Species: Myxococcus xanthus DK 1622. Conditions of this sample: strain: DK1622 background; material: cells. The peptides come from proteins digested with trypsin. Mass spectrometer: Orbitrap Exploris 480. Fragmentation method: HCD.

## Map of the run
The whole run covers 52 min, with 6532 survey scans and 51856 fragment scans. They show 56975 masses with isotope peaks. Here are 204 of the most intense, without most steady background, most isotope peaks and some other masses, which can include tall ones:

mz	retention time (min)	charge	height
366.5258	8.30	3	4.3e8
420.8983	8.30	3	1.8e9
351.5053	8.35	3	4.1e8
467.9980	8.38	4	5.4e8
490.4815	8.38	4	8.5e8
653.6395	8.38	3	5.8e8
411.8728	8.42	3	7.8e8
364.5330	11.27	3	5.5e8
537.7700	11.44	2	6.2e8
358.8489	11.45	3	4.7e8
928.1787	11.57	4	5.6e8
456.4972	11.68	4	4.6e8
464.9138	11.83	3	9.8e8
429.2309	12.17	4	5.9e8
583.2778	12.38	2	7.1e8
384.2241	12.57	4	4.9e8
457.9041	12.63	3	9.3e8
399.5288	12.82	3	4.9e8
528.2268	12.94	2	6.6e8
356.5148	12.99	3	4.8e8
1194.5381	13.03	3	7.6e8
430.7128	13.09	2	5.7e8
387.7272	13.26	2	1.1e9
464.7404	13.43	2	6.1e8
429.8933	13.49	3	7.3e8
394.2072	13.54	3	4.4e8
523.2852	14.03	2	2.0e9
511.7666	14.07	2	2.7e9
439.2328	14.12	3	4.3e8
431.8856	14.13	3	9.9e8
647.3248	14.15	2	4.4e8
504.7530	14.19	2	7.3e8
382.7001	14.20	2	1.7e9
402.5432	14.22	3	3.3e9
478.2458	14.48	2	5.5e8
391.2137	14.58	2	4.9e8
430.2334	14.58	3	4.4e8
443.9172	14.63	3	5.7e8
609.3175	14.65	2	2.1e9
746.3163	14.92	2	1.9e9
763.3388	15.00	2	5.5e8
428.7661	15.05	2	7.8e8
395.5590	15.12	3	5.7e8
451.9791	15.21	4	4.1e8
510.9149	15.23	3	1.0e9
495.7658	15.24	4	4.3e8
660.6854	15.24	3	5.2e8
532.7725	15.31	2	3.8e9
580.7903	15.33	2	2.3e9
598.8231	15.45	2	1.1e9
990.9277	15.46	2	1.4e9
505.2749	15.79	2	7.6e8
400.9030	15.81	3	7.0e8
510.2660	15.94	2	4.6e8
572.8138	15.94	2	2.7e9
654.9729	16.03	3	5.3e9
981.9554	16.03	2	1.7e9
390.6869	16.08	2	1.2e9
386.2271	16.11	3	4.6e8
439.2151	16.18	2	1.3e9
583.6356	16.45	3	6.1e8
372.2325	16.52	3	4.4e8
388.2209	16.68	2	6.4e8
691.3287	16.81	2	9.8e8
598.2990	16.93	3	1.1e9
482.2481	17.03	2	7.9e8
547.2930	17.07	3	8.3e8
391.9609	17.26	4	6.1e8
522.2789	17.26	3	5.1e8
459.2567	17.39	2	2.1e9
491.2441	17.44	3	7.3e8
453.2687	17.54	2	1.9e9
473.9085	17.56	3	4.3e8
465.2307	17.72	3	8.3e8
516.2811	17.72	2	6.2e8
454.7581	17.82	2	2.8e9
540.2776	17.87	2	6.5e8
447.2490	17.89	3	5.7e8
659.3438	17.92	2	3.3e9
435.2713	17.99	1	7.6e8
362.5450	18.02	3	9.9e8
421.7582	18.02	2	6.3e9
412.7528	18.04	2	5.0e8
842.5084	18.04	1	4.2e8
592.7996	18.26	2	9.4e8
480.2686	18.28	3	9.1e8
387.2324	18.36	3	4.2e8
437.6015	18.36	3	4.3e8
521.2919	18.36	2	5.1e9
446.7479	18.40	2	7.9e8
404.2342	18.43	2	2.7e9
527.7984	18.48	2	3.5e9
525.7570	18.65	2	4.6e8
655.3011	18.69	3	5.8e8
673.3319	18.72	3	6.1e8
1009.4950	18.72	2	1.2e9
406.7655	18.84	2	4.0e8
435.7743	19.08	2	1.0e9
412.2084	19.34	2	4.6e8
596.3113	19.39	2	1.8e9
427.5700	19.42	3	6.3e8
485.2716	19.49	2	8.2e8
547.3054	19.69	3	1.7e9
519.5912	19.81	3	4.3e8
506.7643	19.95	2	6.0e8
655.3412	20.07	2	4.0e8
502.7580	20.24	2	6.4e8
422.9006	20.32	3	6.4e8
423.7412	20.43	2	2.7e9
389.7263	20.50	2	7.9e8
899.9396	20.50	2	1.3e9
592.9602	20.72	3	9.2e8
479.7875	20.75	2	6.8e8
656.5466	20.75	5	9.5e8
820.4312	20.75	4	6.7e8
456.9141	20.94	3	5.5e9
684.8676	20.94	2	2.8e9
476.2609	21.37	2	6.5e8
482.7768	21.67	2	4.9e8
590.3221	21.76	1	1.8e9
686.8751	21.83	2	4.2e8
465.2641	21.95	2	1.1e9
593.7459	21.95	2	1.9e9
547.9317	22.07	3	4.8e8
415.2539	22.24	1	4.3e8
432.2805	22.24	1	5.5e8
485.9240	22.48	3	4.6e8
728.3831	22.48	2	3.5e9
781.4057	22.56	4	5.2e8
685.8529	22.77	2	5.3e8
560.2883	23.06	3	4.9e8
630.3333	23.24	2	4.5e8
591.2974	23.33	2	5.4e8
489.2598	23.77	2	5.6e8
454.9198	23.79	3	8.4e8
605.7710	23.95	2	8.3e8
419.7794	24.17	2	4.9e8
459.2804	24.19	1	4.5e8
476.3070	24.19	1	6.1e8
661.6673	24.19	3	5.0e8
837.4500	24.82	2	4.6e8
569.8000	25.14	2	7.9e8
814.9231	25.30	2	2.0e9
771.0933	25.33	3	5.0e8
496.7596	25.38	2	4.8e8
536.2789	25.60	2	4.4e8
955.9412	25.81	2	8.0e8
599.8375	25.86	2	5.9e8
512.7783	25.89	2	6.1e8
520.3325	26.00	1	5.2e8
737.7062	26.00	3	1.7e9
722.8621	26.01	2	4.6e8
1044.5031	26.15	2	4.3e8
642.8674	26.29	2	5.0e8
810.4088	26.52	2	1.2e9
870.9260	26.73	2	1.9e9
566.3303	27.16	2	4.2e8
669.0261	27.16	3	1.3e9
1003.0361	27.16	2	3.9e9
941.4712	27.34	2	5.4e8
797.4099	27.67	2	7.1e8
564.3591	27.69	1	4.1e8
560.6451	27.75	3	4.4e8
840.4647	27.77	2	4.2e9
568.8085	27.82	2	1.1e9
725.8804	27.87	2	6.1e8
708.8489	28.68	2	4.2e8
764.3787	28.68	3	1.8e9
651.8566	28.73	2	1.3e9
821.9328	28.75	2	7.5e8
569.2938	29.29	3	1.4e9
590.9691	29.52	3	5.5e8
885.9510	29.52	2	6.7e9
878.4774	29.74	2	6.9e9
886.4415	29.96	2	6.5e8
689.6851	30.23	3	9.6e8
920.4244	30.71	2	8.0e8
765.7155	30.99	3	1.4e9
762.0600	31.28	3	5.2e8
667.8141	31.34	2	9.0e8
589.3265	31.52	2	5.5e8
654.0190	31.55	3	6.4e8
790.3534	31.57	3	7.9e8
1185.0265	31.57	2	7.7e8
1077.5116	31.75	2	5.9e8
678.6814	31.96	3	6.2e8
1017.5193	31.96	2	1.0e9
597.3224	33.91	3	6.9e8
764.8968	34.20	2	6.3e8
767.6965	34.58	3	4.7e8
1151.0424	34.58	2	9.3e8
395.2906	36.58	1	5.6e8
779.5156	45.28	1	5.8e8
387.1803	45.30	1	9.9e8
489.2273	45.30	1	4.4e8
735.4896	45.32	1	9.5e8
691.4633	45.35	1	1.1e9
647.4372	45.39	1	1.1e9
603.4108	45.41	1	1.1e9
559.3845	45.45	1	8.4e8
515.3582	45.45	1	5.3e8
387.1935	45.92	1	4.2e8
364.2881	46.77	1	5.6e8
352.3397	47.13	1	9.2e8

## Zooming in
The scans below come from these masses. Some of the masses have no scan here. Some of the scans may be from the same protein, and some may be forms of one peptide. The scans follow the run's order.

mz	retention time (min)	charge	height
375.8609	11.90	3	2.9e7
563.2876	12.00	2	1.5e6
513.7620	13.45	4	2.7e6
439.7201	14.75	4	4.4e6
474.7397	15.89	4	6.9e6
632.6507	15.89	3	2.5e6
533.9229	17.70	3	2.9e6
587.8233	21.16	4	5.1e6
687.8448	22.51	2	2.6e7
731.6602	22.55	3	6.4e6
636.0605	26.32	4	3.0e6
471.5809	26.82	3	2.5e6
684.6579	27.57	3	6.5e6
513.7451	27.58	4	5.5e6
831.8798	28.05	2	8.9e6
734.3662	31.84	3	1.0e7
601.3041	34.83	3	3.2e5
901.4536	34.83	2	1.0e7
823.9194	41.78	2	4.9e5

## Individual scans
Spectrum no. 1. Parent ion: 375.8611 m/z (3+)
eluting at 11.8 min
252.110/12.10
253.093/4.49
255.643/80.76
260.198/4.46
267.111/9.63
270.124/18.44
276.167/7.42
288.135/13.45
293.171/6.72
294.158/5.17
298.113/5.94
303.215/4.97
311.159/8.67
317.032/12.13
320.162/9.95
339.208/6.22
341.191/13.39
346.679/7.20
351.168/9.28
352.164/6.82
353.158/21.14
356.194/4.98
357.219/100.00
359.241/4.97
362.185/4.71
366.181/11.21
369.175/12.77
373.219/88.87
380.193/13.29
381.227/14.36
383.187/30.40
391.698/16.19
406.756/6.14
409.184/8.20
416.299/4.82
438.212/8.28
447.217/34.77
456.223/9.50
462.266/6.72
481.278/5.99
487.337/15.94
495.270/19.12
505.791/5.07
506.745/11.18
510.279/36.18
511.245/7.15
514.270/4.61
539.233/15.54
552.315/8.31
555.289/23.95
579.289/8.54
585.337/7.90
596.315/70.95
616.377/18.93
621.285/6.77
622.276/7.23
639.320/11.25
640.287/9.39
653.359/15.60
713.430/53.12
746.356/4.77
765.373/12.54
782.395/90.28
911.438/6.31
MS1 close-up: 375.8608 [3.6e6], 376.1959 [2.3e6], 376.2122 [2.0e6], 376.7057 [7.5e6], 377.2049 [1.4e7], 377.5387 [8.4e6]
Fragment ions: 381.227 y3 +HPK | 495.270 y4 +N | 596.315 y5 +T | 782.395 y6 +W | 391.698 y6++ | 911.438 y7 +E | 456.223 y7++ | 506.745 y8++ +T | 579.289 y5-NH3 | 765.373 y6-NH3 | 383.187 y6-NH3++ | 447.217 y7-H2O++ | 353.158 internal-TNH | 539.233 internal-WTNH
Top candidate: LTEWTNHPK (99%)
Likely interfering peptide: ANEVPEAIRK/3 at m/z 376.21, with 303.215 y2 | 416.299 y3 | 487.337 y4 | 616.377 y5 | 713.430 y6

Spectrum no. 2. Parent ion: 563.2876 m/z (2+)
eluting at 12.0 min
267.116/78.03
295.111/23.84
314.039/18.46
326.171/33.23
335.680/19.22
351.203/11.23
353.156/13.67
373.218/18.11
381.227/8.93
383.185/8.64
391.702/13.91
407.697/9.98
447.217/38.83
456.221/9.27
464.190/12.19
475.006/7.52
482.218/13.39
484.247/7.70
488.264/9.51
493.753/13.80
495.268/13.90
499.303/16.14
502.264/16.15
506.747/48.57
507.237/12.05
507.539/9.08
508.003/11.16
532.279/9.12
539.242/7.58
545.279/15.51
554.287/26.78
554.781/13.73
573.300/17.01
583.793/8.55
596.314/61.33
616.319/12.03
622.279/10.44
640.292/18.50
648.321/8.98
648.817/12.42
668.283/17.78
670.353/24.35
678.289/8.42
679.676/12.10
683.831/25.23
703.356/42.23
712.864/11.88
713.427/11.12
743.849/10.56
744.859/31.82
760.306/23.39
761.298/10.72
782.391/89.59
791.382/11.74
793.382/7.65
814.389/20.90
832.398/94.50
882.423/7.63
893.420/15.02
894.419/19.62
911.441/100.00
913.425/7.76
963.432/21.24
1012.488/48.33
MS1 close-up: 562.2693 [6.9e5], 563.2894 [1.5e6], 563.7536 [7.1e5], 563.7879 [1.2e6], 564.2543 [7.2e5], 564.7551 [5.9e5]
Same neutral mass as scan 1, at another charge and at about the same time. Recurring here: scan 1's y3, y4, y5, y6, y6++, y7, y7++ and y8++.
Fragment ions: 381.227 y3 +HPK | 495.268 y4 +N | 596.314 y5 +T | 782.391 y6 +W | 391.702 y6++ | 911.441 y7 +E | 456.221 y7++ | 1012.488 y8 +T | 506.747 y8++ | 882.423 b7 | 383.185 y6-NH3++ | 893.420 y7-H2O | 894.419 y7-NH3 | 447.217 y7-H2O++ | 326.171 b3-H2O | 554.287 p-H2O++ | 554.781 p-NH3++ | 353.156 internal-TNH
Top candidate: LTEWTNHPK (99%)
Likely interfering peptide: LVPPEKEEKPSGSEAPAEPTR/4 at m/z 562.79, with 373.218 y3 | 502.264 y4 | 573.300 y5 | 670.353 y6

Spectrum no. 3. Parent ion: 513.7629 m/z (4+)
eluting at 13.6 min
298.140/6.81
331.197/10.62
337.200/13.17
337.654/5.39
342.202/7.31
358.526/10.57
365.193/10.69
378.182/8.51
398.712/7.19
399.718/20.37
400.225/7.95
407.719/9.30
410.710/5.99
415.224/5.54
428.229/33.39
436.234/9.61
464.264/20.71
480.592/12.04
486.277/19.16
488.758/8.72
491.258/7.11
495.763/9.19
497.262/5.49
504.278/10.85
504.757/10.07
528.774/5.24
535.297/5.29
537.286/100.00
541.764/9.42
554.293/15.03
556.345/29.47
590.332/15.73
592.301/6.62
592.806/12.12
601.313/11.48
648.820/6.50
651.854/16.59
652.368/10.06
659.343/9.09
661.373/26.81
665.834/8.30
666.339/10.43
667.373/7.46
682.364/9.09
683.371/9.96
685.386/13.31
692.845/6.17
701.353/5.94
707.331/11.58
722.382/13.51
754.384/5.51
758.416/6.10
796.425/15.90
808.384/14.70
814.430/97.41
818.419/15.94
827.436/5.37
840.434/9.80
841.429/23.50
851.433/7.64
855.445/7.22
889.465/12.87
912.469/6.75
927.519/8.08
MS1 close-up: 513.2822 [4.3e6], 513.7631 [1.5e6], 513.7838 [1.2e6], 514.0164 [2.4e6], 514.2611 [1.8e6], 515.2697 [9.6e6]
Fragment ions: 415.224 y6++ | 488.758 y7++ +F | 537.286 y8++ +P | 358.526 y8+++ | 601.313 y9++ +Q | 665.834 y10++ +E | 701.353 y11++ +A | 554.293 b6 | 722.382 b8 +PA | 528.774 y8-NH3++ | 592.806 y9-NH3++ | 692.845 y11-NH3++ | 298.140 internal-PEA | 666.339 y10++ iso1
Top candidate: AKPEAGPAEQPFTYPHRR (90%)
Likely interfering peptide: GLGHAVLC[+57.0215]AK/2 at m/z 513.28, with 365.193 b4 | 378.182 y3 | 535.297 b6 | 590.332 y5 | 661.373 y6 | 855.445 y8

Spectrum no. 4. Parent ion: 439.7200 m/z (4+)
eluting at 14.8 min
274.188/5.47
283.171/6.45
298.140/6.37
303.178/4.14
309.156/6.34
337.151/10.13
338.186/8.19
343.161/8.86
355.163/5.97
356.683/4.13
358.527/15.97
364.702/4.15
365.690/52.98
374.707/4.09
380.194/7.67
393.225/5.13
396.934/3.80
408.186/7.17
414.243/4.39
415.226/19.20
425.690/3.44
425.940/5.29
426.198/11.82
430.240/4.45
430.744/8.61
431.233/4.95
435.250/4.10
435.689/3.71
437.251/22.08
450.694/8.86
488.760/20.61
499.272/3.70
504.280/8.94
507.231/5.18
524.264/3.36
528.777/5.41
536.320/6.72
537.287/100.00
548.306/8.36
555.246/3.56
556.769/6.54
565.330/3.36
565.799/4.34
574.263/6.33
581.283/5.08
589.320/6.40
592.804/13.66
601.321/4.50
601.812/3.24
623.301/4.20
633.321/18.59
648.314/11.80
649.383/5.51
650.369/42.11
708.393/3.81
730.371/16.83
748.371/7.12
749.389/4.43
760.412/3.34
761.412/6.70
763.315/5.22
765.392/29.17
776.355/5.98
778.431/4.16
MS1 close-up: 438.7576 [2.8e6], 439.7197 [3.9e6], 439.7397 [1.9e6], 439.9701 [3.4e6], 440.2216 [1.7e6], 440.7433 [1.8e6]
Against scan 3, this peptide measures about 296.17 Da lighter. Shared peaks include that scan's y6++, y7++, y8++, y8+++ and y9++.
Fragment ions: 565.330 y4 | 283.171 y4++ | 364.702 y5++ +Y | 415.226 y6++ +T | 488.760 y7++ +F | 537.287 y8++ +P | 358.527 y8+++ | 601.321 y9++ +Q | 355.163 b4 | 426.198 b5 +A | 555.246 b6 +E | 548.306 y4-NH3 | 528.777 y8-NH3++ | 592.804 y9-NH3++ | 337.151 b4-H2O | 408.186 b5-H2O | 298.140 internal-PAE
Top candidate: EAGPAEQPFTYPHRR (99%)

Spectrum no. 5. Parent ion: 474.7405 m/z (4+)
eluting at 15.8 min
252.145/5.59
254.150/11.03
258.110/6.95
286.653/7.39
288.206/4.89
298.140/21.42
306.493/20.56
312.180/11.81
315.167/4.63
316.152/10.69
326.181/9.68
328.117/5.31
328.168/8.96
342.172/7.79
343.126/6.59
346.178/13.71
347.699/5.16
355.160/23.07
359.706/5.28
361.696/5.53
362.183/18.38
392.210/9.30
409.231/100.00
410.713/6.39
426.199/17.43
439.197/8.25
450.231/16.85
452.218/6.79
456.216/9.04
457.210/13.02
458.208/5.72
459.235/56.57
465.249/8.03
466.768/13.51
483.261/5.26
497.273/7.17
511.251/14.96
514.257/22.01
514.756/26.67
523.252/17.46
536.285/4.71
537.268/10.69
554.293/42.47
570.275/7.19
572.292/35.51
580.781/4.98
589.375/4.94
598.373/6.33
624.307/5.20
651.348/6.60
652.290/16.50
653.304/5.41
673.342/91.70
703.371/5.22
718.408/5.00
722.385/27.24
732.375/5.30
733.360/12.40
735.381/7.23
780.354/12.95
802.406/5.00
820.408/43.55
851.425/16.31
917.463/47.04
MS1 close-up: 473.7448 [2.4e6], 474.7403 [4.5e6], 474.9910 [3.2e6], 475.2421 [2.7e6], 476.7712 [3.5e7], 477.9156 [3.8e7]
Relative to scan 3, the neutral mass is about 156.09 Da lighter. Shared peaks include that scan's b6 and b8. Shifted by that mass, divided by the ion's charge: scan 3's y7++ to 410.713 (y6++ here), y8++ to 459.235 (y7++ here), y8+++ to 306.493 (y7+++ here).
Fragment ions: 312.180 y2 +HR | 409.231 y3 +P | 572.292 y4 +Y | 286.653 y4++ | 673.342 y5 +T | 820.408 y6 +F | 410.713 y6++ | 917.463 y7 +P | 459.235 y7++ | 306.493 y7+++ | 497.273 b5 | 554.293 b6 +G | 651.348 b7 +P | 326.181 b7++ | 722.385 b8 +A | 361.696 b8++ | 851.425 b9 +E | 392.210 y3-NH3 | 328.168 y5-H2O++ | 802.406 y6-H2O | 450.231 y7-H2O++ | 514.257 y8-H2O++ | 514.756 y8-NH3++ | 536.285 b6-H2O | 537.268 b6-NH3 | 258.110 internal-EQ | 298.140 internal-PEA | 346.178 internal-PFT | 355.160 internal-EQP | 426.199 internal-PAEQ | 523.252 internal-PAEQP
Top candidate: AKPEAGPAEQPFTYPHR (99%)

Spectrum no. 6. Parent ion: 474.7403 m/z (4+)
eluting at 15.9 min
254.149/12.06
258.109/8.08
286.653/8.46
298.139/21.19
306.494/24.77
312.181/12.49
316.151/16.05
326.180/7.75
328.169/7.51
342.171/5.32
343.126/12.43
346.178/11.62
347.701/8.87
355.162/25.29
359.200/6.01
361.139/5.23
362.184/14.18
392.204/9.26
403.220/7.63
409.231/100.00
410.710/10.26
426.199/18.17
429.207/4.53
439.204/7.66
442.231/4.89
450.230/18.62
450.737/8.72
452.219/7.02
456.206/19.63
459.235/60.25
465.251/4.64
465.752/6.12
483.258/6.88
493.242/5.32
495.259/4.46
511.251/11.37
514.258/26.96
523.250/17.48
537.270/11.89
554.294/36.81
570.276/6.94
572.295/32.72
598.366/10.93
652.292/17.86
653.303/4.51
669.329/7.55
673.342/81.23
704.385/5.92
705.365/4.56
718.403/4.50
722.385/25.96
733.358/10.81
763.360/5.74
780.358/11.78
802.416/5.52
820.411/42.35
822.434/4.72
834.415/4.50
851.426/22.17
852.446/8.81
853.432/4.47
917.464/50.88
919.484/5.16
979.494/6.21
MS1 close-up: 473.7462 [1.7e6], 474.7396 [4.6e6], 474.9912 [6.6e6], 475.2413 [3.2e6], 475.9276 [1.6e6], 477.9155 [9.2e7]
Same precursor as scan 5 and at about the same time. Shared peaks include scan 5's y4, y4++, y5, y6, y6++, y7, y7++ and y7+++.
Fragment ions: 312.181 y2 +HR | 409.231 y3 +P | 572.295 y4 +Y | 286.653 y4++ | 673.342 y5 +T | 820.411 y6 +F | 410.710 y6++ | 917.464 y7 +P | 459.235 y7++ | 306.494 y7+++ | 554.294 b6 | 326.180 b7++ +P | 722.385 b8 +A | 851.426 b9 +E | 979.494 b10 +Q | 392.204 y3-NH3 | 328.169 y5-H2O++ | 450.230 y7-H2O++ | 514.258 y8-H2O++ | 537.270 b6-NH3 | 705.365 b8-NH3 | 258.109 internal-EQ | 298.139 internal-PEA | 346.178 internal-PFT | 355.162 internal-EQP | 426.199 internal-PAEQ | 523.250 internal-PAEQP
Top candidate: AKPEAGPAEQPFTYPHR (99%)

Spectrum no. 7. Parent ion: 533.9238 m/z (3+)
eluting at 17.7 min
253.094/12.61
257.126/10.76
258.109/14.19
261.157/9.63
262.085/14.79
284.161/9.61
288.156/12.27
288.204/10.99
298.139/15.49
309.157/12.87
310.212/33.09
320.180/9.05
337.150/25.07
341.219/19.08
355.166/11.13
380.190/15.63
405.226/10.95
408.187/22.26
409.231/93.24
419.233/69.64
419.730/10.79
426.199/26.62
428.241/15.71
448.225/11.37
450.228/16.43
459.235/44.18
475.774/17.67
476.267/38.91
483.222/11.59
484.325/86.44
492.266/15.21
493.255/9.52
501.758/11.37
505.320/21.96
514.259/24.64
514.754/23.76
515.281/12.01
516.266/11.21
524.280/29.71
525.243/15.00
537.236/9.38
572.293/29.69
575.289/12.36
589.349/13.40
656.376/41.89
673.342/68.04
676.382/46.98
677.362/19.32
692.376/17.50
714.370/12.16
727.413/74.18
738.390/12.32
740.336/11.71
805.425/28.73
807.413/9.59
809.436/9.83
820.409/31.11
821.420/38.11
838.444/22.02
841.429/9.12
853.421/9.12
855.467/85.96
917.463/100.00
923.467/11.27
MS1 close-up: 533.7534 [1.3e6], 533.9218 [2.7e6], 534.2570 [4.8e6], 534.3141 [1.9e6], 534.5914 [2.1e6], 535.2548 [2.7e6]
Compared with scan 4, the neutral mass is about 156.10 Da lighter. Recurring here: that scan's b5. Shifted by that mass, divided by the ion's charge: that scan's y4 to 409.231 (y3 here), y8++ to 459.235 (y7++ here).
Fragment ions: 409.231 y3 +PHR | 572.293 y4 +Y | 673.342 y5 +T | 820.409 y6 +F | 917.463 y7 +P | 459.235 y7++ | 448.225 y11+++ | 258.109 b3 +EAG | 426.199 b5 +PA | 450.228 y7-H2O++ | 514.259 y8-H2O++ | 514.754 y8-NH3++ | 337.150 b4-H2O | 408.187 b5-H2O | 537.236 b6-H2O | 298.139 internal-PAE
Top candidate: EAGPAEQPFTYPHR (99%)

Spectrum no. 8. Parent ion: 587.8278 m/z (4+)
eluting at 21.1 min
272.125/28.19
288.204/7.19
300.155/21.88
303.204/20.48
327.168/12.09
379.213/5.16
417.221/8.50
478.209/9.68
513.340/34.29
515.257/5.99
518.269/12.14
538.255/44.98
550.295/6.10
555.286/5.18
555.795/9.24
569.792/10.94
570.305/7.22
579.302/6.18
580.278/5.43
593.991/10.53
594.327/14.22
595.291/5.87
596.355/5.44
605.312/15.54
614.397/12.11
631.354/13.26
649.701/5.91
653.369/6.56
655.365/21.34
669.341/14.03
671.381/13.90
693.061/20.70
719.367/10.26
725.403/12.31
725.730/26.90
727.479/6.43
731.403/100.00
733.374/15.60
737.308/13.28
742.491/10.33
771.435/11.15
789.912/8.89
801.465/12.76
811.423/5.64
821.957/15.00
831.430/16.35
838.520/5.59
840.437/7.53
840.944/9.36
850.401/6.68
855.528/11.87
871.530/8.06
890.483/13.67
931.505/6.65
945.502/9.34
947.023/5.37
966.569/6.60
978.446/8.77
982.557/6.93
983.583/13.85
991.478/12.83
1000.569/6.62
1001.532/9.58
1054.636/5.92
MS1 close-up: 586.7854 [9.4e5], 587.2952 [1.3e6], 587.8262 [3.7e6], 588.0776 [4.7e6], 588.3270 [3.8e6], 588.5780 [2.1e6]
Fragment ions: 303.204 y3 +VGK | 513.340 y5 +PL | 614.397 y6 +T | 727.479 y7 +L | 855.528 y8 +Q | 983.583 y9 +Q | 1054.636 y10 +A | 596.355 y11++ +H | 653.369 y12++ +N | 771.435 y14++ +HV | 821.957 y15++ +T | 890.483 y16++ +H | 593.991 y16+++ | 947.023 y17++ +L | 982.557 y18++ +A | 655.365 y18+++ | 693.061 y19+++ +L | 731.403 y20+++ +D | 272.125 b3 +GVD | 579.302 b11++ | 811.423 b15++ | 966.569 y9-NH3 | 570.305 b11-H2O++ | 300.155 internal-DLA | 594.327 y16+++ iso1
Top candidate: GVDLALHTHVNHAQQLTPLVGK (99%)

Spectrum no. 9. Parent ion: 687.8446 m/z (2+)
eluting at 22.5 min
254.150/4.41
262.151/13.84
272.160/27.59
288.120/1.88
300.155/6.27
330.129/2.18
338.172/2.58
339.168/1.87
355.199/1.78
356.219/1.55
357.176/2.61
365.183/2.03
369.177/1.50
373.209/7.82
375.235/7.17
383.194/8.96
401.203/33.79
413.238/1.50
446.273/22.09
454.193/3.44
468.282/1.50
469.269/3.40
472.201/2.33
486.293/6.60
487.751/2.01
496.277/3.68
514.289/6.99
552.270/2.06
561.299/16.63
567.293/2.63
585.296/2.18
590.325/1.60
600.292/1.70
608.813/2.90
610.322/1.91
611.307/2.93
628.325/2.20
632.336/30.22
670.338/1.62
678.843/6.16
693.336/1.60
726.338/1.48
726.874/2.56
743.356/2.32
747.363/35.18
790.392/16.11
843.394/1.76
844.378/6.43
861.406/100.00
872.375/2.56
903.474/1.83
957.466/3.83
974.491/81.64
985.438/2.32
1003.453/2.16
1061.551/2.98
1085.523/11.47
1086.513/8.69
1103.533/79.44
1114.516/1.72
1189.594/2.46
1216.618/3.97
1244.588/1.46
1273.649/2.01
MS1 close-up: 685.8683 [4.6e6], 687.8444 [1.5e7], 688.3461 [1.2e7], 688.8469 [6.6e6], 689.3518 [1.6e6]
Fragment ions: 262.151 y2 +SR | 375.235 y3 +L | 446.273 y4 +A | 561.299 y5 +D | 632.336 y6 +A | 747.363 y7 +D | 861.406 y8 +N | 974.491 y9 +L | 487.751 y9++ | 1103.533 y10 +E | 552.270 y10++ | 1216.618 y11 +I | 608.813 y11++ | 1273.649 y12 +G | 272.160 b3 +TGI | 401.203 b4 +E | 514.289 b5 +L | 628.325 b6 +N | 743.356 b7 +D | 365.183 y7-H2O++ | 843.394 y8-H2O | 844.378 y8-NH3 | 957.466 y9-NH3 | 1085.523 y10-H2O | 1086.513 y10-NH3 | 254.150 b3-H2O | 383.194 b4-H2O | 496.277 b5-H2O | 610.322 b6-H2O | 611.307 b6-NH3 | 373.209 a4 | 486.293 a5 | 678.843 p-H2O++ | 300.155 internal-GIE | 339.168 internal-ELN-H2O | 356.219 internal-IEL | 357.176 internal-ELN | 413.238 internal-GIEL | 472.201 internal-ELND
Top candidate: TGIELNDADALSR (99%)

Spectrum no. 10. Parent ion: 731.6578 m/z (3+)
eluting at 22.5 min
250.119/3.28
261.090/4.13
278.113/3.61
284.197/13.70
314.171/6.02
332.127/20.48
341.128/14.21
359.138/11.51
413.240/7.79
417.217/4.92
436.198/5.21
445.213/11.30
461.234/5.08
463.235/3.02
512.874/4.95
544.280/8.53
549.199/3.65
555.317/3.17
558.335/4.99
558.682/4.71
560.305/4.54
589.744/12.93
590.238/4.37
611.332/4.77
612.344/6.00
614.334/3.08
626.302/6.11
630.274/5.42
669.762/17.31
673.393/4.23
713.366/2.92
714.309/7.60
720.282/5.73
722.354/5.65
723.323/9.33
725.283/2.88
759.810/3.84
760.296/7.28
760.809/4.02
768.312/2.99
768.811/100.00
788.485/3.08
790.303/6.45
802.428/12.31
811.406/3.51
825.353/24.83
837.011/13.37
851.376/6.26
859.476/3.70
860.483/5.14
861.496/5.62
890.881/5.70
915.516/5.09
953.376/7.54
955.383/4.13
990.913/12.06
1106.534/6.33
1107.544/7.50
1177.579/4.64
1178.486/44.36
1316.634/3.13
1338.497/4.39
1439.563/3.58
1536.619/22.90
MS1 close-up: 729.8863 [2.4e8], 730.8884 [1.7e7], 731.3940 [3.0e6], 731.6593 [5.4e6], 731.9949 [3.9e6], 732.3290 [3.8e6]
Fragment ions: 436.198 y3 +C[+57.0215]TR | 630.274 y5 +GH | 790.303 y6 +C[+57.0215] | 953.376 y7 +Y | 1178.486 y9 +PQ | 589.744 y9++ | 1338.497 y10 +C[+57.0215] | 669.762 y10++ | 1439.563 y11 +T | 720.282 y11++ | 1536.619 y12 +P | 768.811 y12++ | 825.353 y13++ +L | 890.881 y14++ +M | 955.383 y15++ +E | 990.913 y16++ +A | 284.197 b3 +VLA | 413.240 b4 +E | 544.280 b5 +M | 759.810 y12-H2O++ | 760.296 y12-NH3++ | 261.090 internal-EM | 314.171 internal-LAE | 332.127 internal-AEM | 341.128 internal-PTC[+57.0215]-H2O | 359.138 internal-PTC[+57.0215] | 445.213 internal-LAEM
Top candidate: VLAEMLPTC[+57.0215]PQYC[+57.0215]GHC[+57.0215]TR (90%)

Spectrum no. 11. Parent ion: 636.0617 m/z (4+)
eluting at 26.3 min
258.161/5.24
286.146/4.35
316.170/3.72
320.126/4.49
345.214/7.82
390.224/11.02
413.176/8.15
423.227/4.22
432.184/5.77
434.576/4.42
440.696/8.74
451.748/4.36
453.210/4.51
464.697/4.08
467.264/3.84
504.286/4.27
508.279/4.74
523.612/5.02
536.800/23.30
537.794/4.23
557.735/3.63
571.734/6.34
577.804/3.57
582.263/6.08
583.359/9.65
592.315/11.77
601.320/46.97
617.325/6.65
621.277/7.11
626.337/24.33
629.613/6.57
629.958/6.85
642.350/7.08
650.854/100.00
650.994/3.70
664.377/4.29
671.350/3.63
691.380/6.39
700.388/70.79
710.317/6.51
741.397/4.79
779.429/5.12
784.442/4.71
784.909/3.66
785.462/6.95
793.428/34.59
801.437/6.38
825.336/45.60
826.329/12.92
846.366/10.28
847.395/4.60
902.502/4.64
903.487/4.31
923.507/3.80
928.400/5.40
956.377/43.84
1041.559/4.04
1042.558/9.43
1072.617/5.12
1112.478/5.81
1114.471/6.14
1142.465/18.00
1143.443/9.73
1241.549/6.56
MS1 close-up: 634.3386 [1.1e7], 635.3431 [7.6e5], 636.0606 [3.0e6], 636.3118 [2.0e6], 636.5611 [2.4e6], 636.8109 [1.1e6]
Fragment ions: 345.214 y3 +PTK | 508.279 y4 +Y | 664.377 y5 +R | 801.437 y6 +H | 451.748 y7++ +T | 536.800 y9++ +GL | 601.320 y10++ +E | 650.854 y11++ +V | 700.388 y12++ +V | 467.264 y12+++ | 793.428 y13++ +W | 453.210 b4 | 582.263 b5 +E | 710.317 b6 +Q | 825.336 b7 +D | 413.176 b7++ | 956.377 b8 +M | 1142.465 b9 +W | 571.734 b9++ | 1241.549 b10 +V | 621.277 b10++ | 592.315 y10-H2O++ | 642.350 y11-NH3++ | 691.380 y12-H2O++ | 784.909 y13-NH3++ | 1114.471 a9
Top candidate: DSLHEQDMWVVEGLTHRYPTK (99%)

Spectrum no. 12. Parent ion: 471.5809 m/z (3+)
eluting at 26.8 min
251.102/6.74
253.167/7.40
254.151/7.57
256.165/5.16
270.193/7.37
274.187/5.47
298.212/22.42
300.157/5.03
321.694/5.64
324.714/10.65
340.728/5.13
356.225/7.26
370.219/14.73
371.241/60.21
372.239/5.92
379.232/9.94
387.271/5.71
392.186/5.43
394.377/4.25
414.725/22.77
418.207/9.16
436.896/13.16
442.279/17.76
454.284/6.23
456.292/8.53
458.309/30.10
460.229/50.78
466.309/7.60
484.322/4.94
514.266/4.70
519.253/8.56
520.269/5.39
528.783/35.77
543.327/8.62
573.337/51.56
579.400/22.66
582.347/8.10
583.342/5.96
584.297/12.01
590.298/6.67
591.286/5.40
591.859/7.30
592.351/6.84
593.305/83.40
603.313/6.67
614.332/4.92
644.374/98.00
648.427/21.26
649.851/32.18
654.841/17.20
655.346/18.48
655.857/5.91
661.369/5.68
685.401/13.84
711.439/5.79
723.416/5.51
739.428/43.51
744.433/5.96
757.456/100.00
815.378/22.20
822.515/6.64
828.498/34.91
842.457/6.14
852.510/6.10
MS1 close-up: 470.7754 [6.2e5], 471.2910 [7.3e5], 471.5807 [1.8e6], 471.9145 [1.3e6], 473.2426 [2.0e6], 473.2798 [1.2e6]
Fragment ions: 274.187 y2 +VR | 371.241 y3 +P | 414.725 y6++ +WRD | 528.783 y8++ +DL | 593.305 y9++ +E | 649.851 y10++ +L | 520.269 y8-NH3++ | 584.297 y9-H2O++
Top candidate: NLEDLWRDPVR (99%)

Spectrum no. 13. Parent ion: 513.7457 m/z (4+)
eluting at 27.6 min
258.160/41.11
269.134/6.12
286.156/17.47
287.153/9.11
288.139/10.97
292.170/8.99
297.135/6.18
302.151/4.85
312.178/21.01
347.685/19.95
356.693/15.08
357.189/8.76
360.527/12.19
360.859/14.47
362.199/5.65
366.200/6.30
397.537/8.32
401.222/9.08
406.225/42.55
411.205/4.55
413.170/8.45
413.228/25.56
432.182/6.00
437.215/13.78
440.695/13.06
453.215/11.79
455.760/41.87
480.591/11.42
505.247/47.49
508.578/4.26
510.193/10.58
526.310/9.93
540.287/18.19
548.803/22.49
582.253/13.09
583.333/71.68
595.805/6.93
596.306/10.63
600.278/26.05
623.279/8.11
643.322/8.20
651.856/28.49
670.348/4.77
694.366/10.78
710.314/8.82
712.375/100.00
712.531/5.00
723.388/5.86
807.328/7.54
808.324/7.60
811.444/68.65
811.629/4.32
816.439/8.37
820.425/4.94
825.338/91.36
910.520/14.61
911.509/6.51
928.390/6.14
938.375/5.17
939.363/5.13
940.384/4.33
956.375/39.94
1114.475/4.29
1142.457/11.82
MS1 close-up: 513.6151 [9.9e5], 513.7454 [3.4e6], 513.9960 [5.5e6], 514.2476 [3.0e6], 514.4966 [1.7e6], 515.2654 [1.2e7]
Against scan 11, this peptide measures about 489.26 Da lighter. Shared peaks include scan 11's b4, b5, b6, b7, b7++, b8 and b9. Shifted by that mass, divided by the ion's charge: that scan's y6 to 312.178 (y2 here), y9++ to 292.170 (y5++ here), y10++ to 356.693 (y6++ here), y11++ to 406.225 (y7++ here), y12++ to 455.760 (y8++ here).
Fragment ions: 312.178 y2 +HR | 413.228 y3 +T | 526.310 y4 +L | 583.333 y5 +G | 292.170 y5++ | 712.375 y6 +E | 356.693 y6++ | 811.444 y7 +V | 406.225 y7++ | 910.520 y8 +V | 455.760 y8++ | 548.803 y9++ +W | 366.200 y9+++ | 453.215 b4 | 582.253 b5 +E | 710.314 b6 +Q | 825.338 b7 +D | 413.170 b7++ | 956.375 b8 +M | 1142.457 b9 +W | 694.366 y6-H2O | 347.685 y6-H2O++ | 540.287 y9-NH3++ | 807.328 b7-H2O | 938.375 b8-H2O | 939.363 b8-NH3 | 928.390 a8 | 258.160 internal-WV-CO | 286.156 internal-WV | 510.193 internal-HEQD
Top candidate: DSLHEQDMWVVEGLTHR (99%)

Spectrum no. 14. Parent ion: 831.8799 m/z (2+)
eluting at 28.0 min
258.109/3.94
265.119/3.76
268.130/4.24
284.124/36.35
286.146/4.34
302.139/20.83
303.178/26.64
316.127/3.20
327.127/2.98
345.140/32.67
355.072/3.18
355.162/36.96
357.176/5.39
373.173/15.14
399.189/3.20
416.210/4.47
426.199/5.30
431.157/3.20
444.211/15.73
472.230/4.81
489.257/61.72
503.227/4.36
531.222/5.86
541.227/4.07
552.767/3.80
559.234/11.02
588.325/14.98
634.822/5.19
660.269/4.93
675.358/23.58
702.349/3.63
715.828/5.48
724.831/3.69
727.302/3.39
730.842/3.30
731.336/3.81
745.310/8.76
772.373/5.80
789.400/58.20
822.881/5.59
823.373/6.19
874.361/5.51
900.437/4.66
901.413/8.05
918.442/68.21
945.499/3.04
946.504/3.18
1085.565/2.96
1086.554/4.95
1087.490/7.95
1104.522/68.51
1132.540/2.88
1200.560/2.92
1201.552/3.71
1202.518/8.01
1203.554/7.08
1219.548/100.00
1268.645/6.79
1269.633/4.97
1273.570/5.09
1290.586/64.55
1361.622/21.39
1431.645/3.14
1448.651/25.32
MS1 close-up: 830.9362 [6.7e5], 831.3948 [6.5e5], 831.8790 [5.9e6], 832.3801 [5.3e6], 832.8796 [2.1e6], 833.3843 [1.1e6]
Fragment ions: 303.178 y2 +QR | 489.257 y3 +W | 588.325 y4 +V | 675.358 y5 +S | 789.400 y6 +N | 918.442 y7 +E | 1104.522 y8 +W | 552.767 y8++ | 1219.548 y9 +D | 1290.586 y10 +A | 1361.622 y11 +A | 1448.651 y12 +S | 724.831 y12++ | 373.173 b4 | 444.211 b5 +A | 559.234 b6 +D | 745.310 b7 +W | 874.361 b8 +E | 472.230 y3-NH3 | 772.373 y6-NH3 | 900.437 y7-H2O | 901.413 y7-NH3 | 1087.490 y8-NH3 | 1202.518 y9-NH3 | 1273.570 y10-NH3 | 715.828 y12-H2O++ | 284.124 b3-H2O | 355.162 b4-H2O | 426.199 b5-H2O | 541.227 b6-H2O | 727.302 b7-H2O | 822.881 p-H2O++ | 823.373 p-NH3++ | 258.109 internal-AAD | 316.127 internal-WE | 345.140 internal-SAAD | 431.157 internal-DWE
Top candidate: DVSAADWENSVWQR (99%)

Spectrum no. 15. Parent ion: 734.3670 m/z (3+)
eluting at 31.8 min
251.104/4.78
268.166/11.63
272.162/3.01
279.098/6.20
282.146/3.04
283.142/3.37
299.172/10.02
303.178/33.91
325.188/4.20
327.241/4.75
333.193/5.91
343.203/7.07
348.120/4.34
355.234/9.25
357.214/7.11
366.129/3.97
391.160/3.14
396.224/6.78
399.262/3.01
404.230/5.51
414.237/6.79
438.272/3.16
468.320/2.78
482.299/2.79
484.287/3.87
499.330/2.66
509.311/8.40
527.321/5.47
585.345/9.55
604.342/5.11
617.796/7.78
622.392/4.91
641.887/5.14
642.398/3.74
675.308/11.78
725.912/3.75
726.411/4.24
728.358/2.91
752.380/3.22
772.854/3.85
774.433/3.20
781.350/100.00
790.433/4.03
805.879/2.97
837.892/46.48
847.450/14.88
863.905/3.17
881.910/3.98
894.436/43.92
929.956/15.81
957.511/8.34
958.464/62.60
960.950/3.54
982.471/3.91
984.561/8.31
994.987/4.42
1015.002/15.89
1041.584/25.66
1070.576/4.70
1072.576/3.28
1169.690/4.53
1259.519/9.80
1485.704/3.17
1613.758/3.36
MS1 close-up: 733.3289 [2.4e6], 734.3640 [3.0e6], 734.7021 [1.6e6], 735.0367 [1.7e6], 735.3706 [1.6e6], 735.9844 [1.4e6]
Fragment ions: 303.178 y2 +QR | 617.796 y10++ | 675.308 y11++ +D | 781.350 y13++ +PD | 837.892 y14++ +L | 894.436 y15++ +L | 929.956 y16++ +A | 958.464 y17++ +G | 1015.002 y18++ +L | 343.203 b4 | 414.237 b5 +A | 527.321 b6 +L | 268.166 b3-H2O | 325.188 b4-H2O | 396.224 b5-H2O | 509.311 b6-H2O | 622.392 b7-H2O | 728.358 p-H2O+++ | 272.162 internal-TLG | 348.120 internal-ESM | 355.234 internal-LGAL
Top candidate: ATLGALLPDDLAESMERDQR (90%)

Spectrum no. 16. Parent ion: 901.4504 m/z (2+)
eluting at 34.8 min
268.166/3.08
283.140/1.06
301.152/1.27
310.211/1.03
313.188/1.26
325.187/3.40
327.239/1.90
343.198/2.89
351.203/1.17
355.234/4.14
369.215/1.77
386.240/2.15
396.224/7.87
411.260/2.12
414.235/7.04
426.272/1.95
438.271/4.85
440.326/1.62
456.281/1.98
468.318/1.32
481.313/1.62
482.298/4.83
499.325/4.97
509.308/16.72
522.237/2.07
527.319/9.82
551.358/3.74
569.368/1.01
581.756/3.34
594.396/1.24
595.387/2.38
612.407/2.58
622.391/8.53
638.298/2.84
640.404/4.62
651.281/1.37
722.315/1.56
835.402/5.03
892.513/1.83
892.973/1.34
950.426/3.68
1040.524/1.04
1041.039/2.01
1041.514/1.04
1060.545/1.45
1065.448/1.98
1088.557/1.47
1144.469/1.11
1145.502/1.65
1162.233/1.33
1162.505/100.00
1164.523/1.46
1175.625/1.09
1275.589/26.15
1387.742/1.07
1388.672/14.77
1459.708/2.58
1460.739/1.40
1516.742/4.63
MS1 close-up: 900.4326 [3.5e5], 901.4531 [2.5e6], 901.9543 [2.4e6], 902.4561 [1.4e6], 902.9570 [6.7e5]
Against scan 15, the neutral mass is about 399.19 Da lighter. Shared peaks include scan 15's b4, b5 and b6. Moved by the same mass, divided by the ion's charge: scan 15's y13++ to 581.756 (y10++ here), y14++ to 638.298 (y11++ here).
Fragment ions: 522.237 y4 | 651.281 y5 +E | 722.315 y6 +A | 835.402 y7 +L | 950.426 y8 +D | 1065.448 y9 +D | 1162.505 y10 +P | 581.756 y10++ | 1275.589 y11 +L | 638.298 y11++ | 1388.672 y12 +L | 1459.708 y13 +A | 1516.742 y14 +G | 343.198 b4 | 414.235 b5 +A | 527.319 b6 +L | 640.404 b7 +L | 268.166 b3-H2O | 325.187 b4-H2O | 396.224 b5-H2O | 509.308 b6-H2O | 622.391 b7-H2O | 386.240 a5 | 499.325 a6 | 612.407 a7 | 355.234 internal-LGAL
Top candidate: ATLGALLPDDLAESMER (99%)

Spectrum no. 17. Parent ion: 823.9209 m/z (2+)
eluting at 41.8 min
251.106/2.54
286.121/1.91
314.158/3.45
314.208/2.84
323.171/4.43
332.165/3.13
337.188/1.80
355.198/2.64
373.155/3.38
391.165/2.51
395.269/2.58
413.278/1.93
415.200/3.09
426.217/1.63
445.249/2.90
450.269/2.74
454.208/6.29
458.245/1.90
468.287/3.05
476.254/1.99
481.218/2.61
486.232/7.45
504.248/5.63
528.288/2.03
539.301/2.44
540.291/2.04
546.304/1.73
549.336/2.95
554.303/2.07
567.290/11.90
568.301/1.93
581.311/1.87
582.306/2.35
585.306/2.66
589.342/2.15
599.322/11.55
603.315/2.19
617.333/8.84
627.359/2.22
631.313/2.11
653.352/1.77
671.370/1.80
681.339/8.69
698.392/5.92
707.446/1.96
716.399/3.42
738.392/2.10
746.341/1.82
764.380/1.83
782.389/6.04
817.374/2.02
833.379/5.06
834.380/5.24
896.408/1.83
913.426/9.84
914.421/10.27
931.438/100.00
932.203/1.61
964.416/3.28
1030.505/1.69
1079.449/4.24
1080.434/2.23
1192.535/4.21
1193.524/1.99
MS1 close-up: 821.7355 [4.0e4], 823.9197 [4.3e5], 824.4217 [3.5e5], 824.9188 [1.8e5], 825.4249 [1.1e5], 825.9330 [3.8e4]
Fragment ions: 251.106 y2 +TM | 834.380 y7 | 931.438 y8 +P | 1030.505 y9 +V | 391.165 b4 | 504.248 b5 +L | 617.333 b6 +L | 716.399 b7 +V | 913.426 y8-H2O | 286.121 b3-H2O | 373.155 b4-H2O | 599.322 b6-H2O | 698.392 b7-H2O | 476.254 a5 | 589.342 a6 | 314.208 internal-SLL | 323.171 internal-PPQ | 332.165 internal-MSL | 413.278 internal-SLLV | 445.249 internal-MSLL | 681.339 internal-PPQMLN
Top candidate: ATMSLLVPPQMLNTM (90%)

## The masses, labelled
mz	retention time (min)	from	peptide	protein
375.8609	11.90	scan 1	LTEWTNHPK	L-lysine 2,3-aminomutase (Q1D3A8)
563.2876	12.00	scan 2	LTEWTNHPK	L-lysine 2,3-aminomutase (Q1D3A8)
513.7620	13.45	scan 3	AKPEAGPAEQPFTYPHRR	L-lysine 2,3-aminomutase (Q1D3A8)
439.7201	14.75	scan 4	EAGPAEQPFTYPHRR	L-lysine 2,3-aminomutase (Q1D3A8)
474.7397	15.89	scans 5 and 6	AKPEAGPAEQPFTYPHR	L-lysine 2,3-aminomutase (Q1D3A8)
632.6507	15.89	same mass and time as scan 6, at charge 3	AKPEAGPAEQPFTYPHR	L-lysine 2,3-aminomutase (Q1D3A8)
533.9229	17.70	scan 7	EAGPAEQPFTYPHR	L-lysine 2,3-aminomutase (Q1D3A8)
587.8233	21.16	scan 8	GVDLALHTHVNHAQQLTPLVGK	L-lysine 2,3-aminomutase (Q1D3A8)
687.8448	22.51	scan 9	TGIELNDADALSR	L-lysine 2,3-aminomutase (Q1D3A8)
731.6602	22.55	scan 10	VLAEMLPTC[+57.0215]PQYC[+57.0215]GHC[+57.0215]TR	L-lysine 2,3-aminomutase (Q1D3A8)
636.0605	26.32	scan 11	DSLHEQDMWVVEGLTHRYPTK	L-lysine 2,3-aminomutase (Q1D3A8)
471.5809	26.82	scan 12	NLEDLWRDPVR	L-lysine 2,3-aminomutase (Q1D3A8)
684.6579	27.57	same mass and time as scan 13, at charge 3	DSLHEQDMWVVEGLTHR	L-lysine 2,3-aminomutase (Q1D3A8)
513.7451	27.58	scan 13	DSLHEQDMWVVEGLTHR	L-lysine 2,3-aminomutase (Q1D3A8)
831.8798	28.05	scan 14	DVSAADWENSVWQR	L-lysine 2,3-aminomutase (Q1D3A8)
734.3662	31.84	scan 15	ATLGALLPDDLAESMERDQR	L-lysine 2,3-aminomutase (Q1D3A8)
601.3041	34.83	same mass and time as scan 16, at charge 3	ATLGALLPDDLAESMER	L-lysine 2,3-aminomutase (Q1D3A8)
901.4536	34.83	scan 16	ATLGALLPDDLAESMER	L-lysine 2,3-aminomutase (Q1D3A8)
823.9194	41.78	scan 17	ATMSLLVPPQMLNTM	L-lysine 2,3-aminomutase (Q1D3A8)

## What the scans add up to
- Scans 1, 2, 3, 4, 5, 6, 7, 8, 9, 10, 11, 12, 13, 14, 15, 16 and 17: 15 peptides of L-lysine 2,3-aminomutase (MXAN_4699, Q1D3A8). These scans cover residues 8-25, 40-53, 65-84, 87-112, 123-131, 135-173, 278-299 and 418-430 of its 456 residues.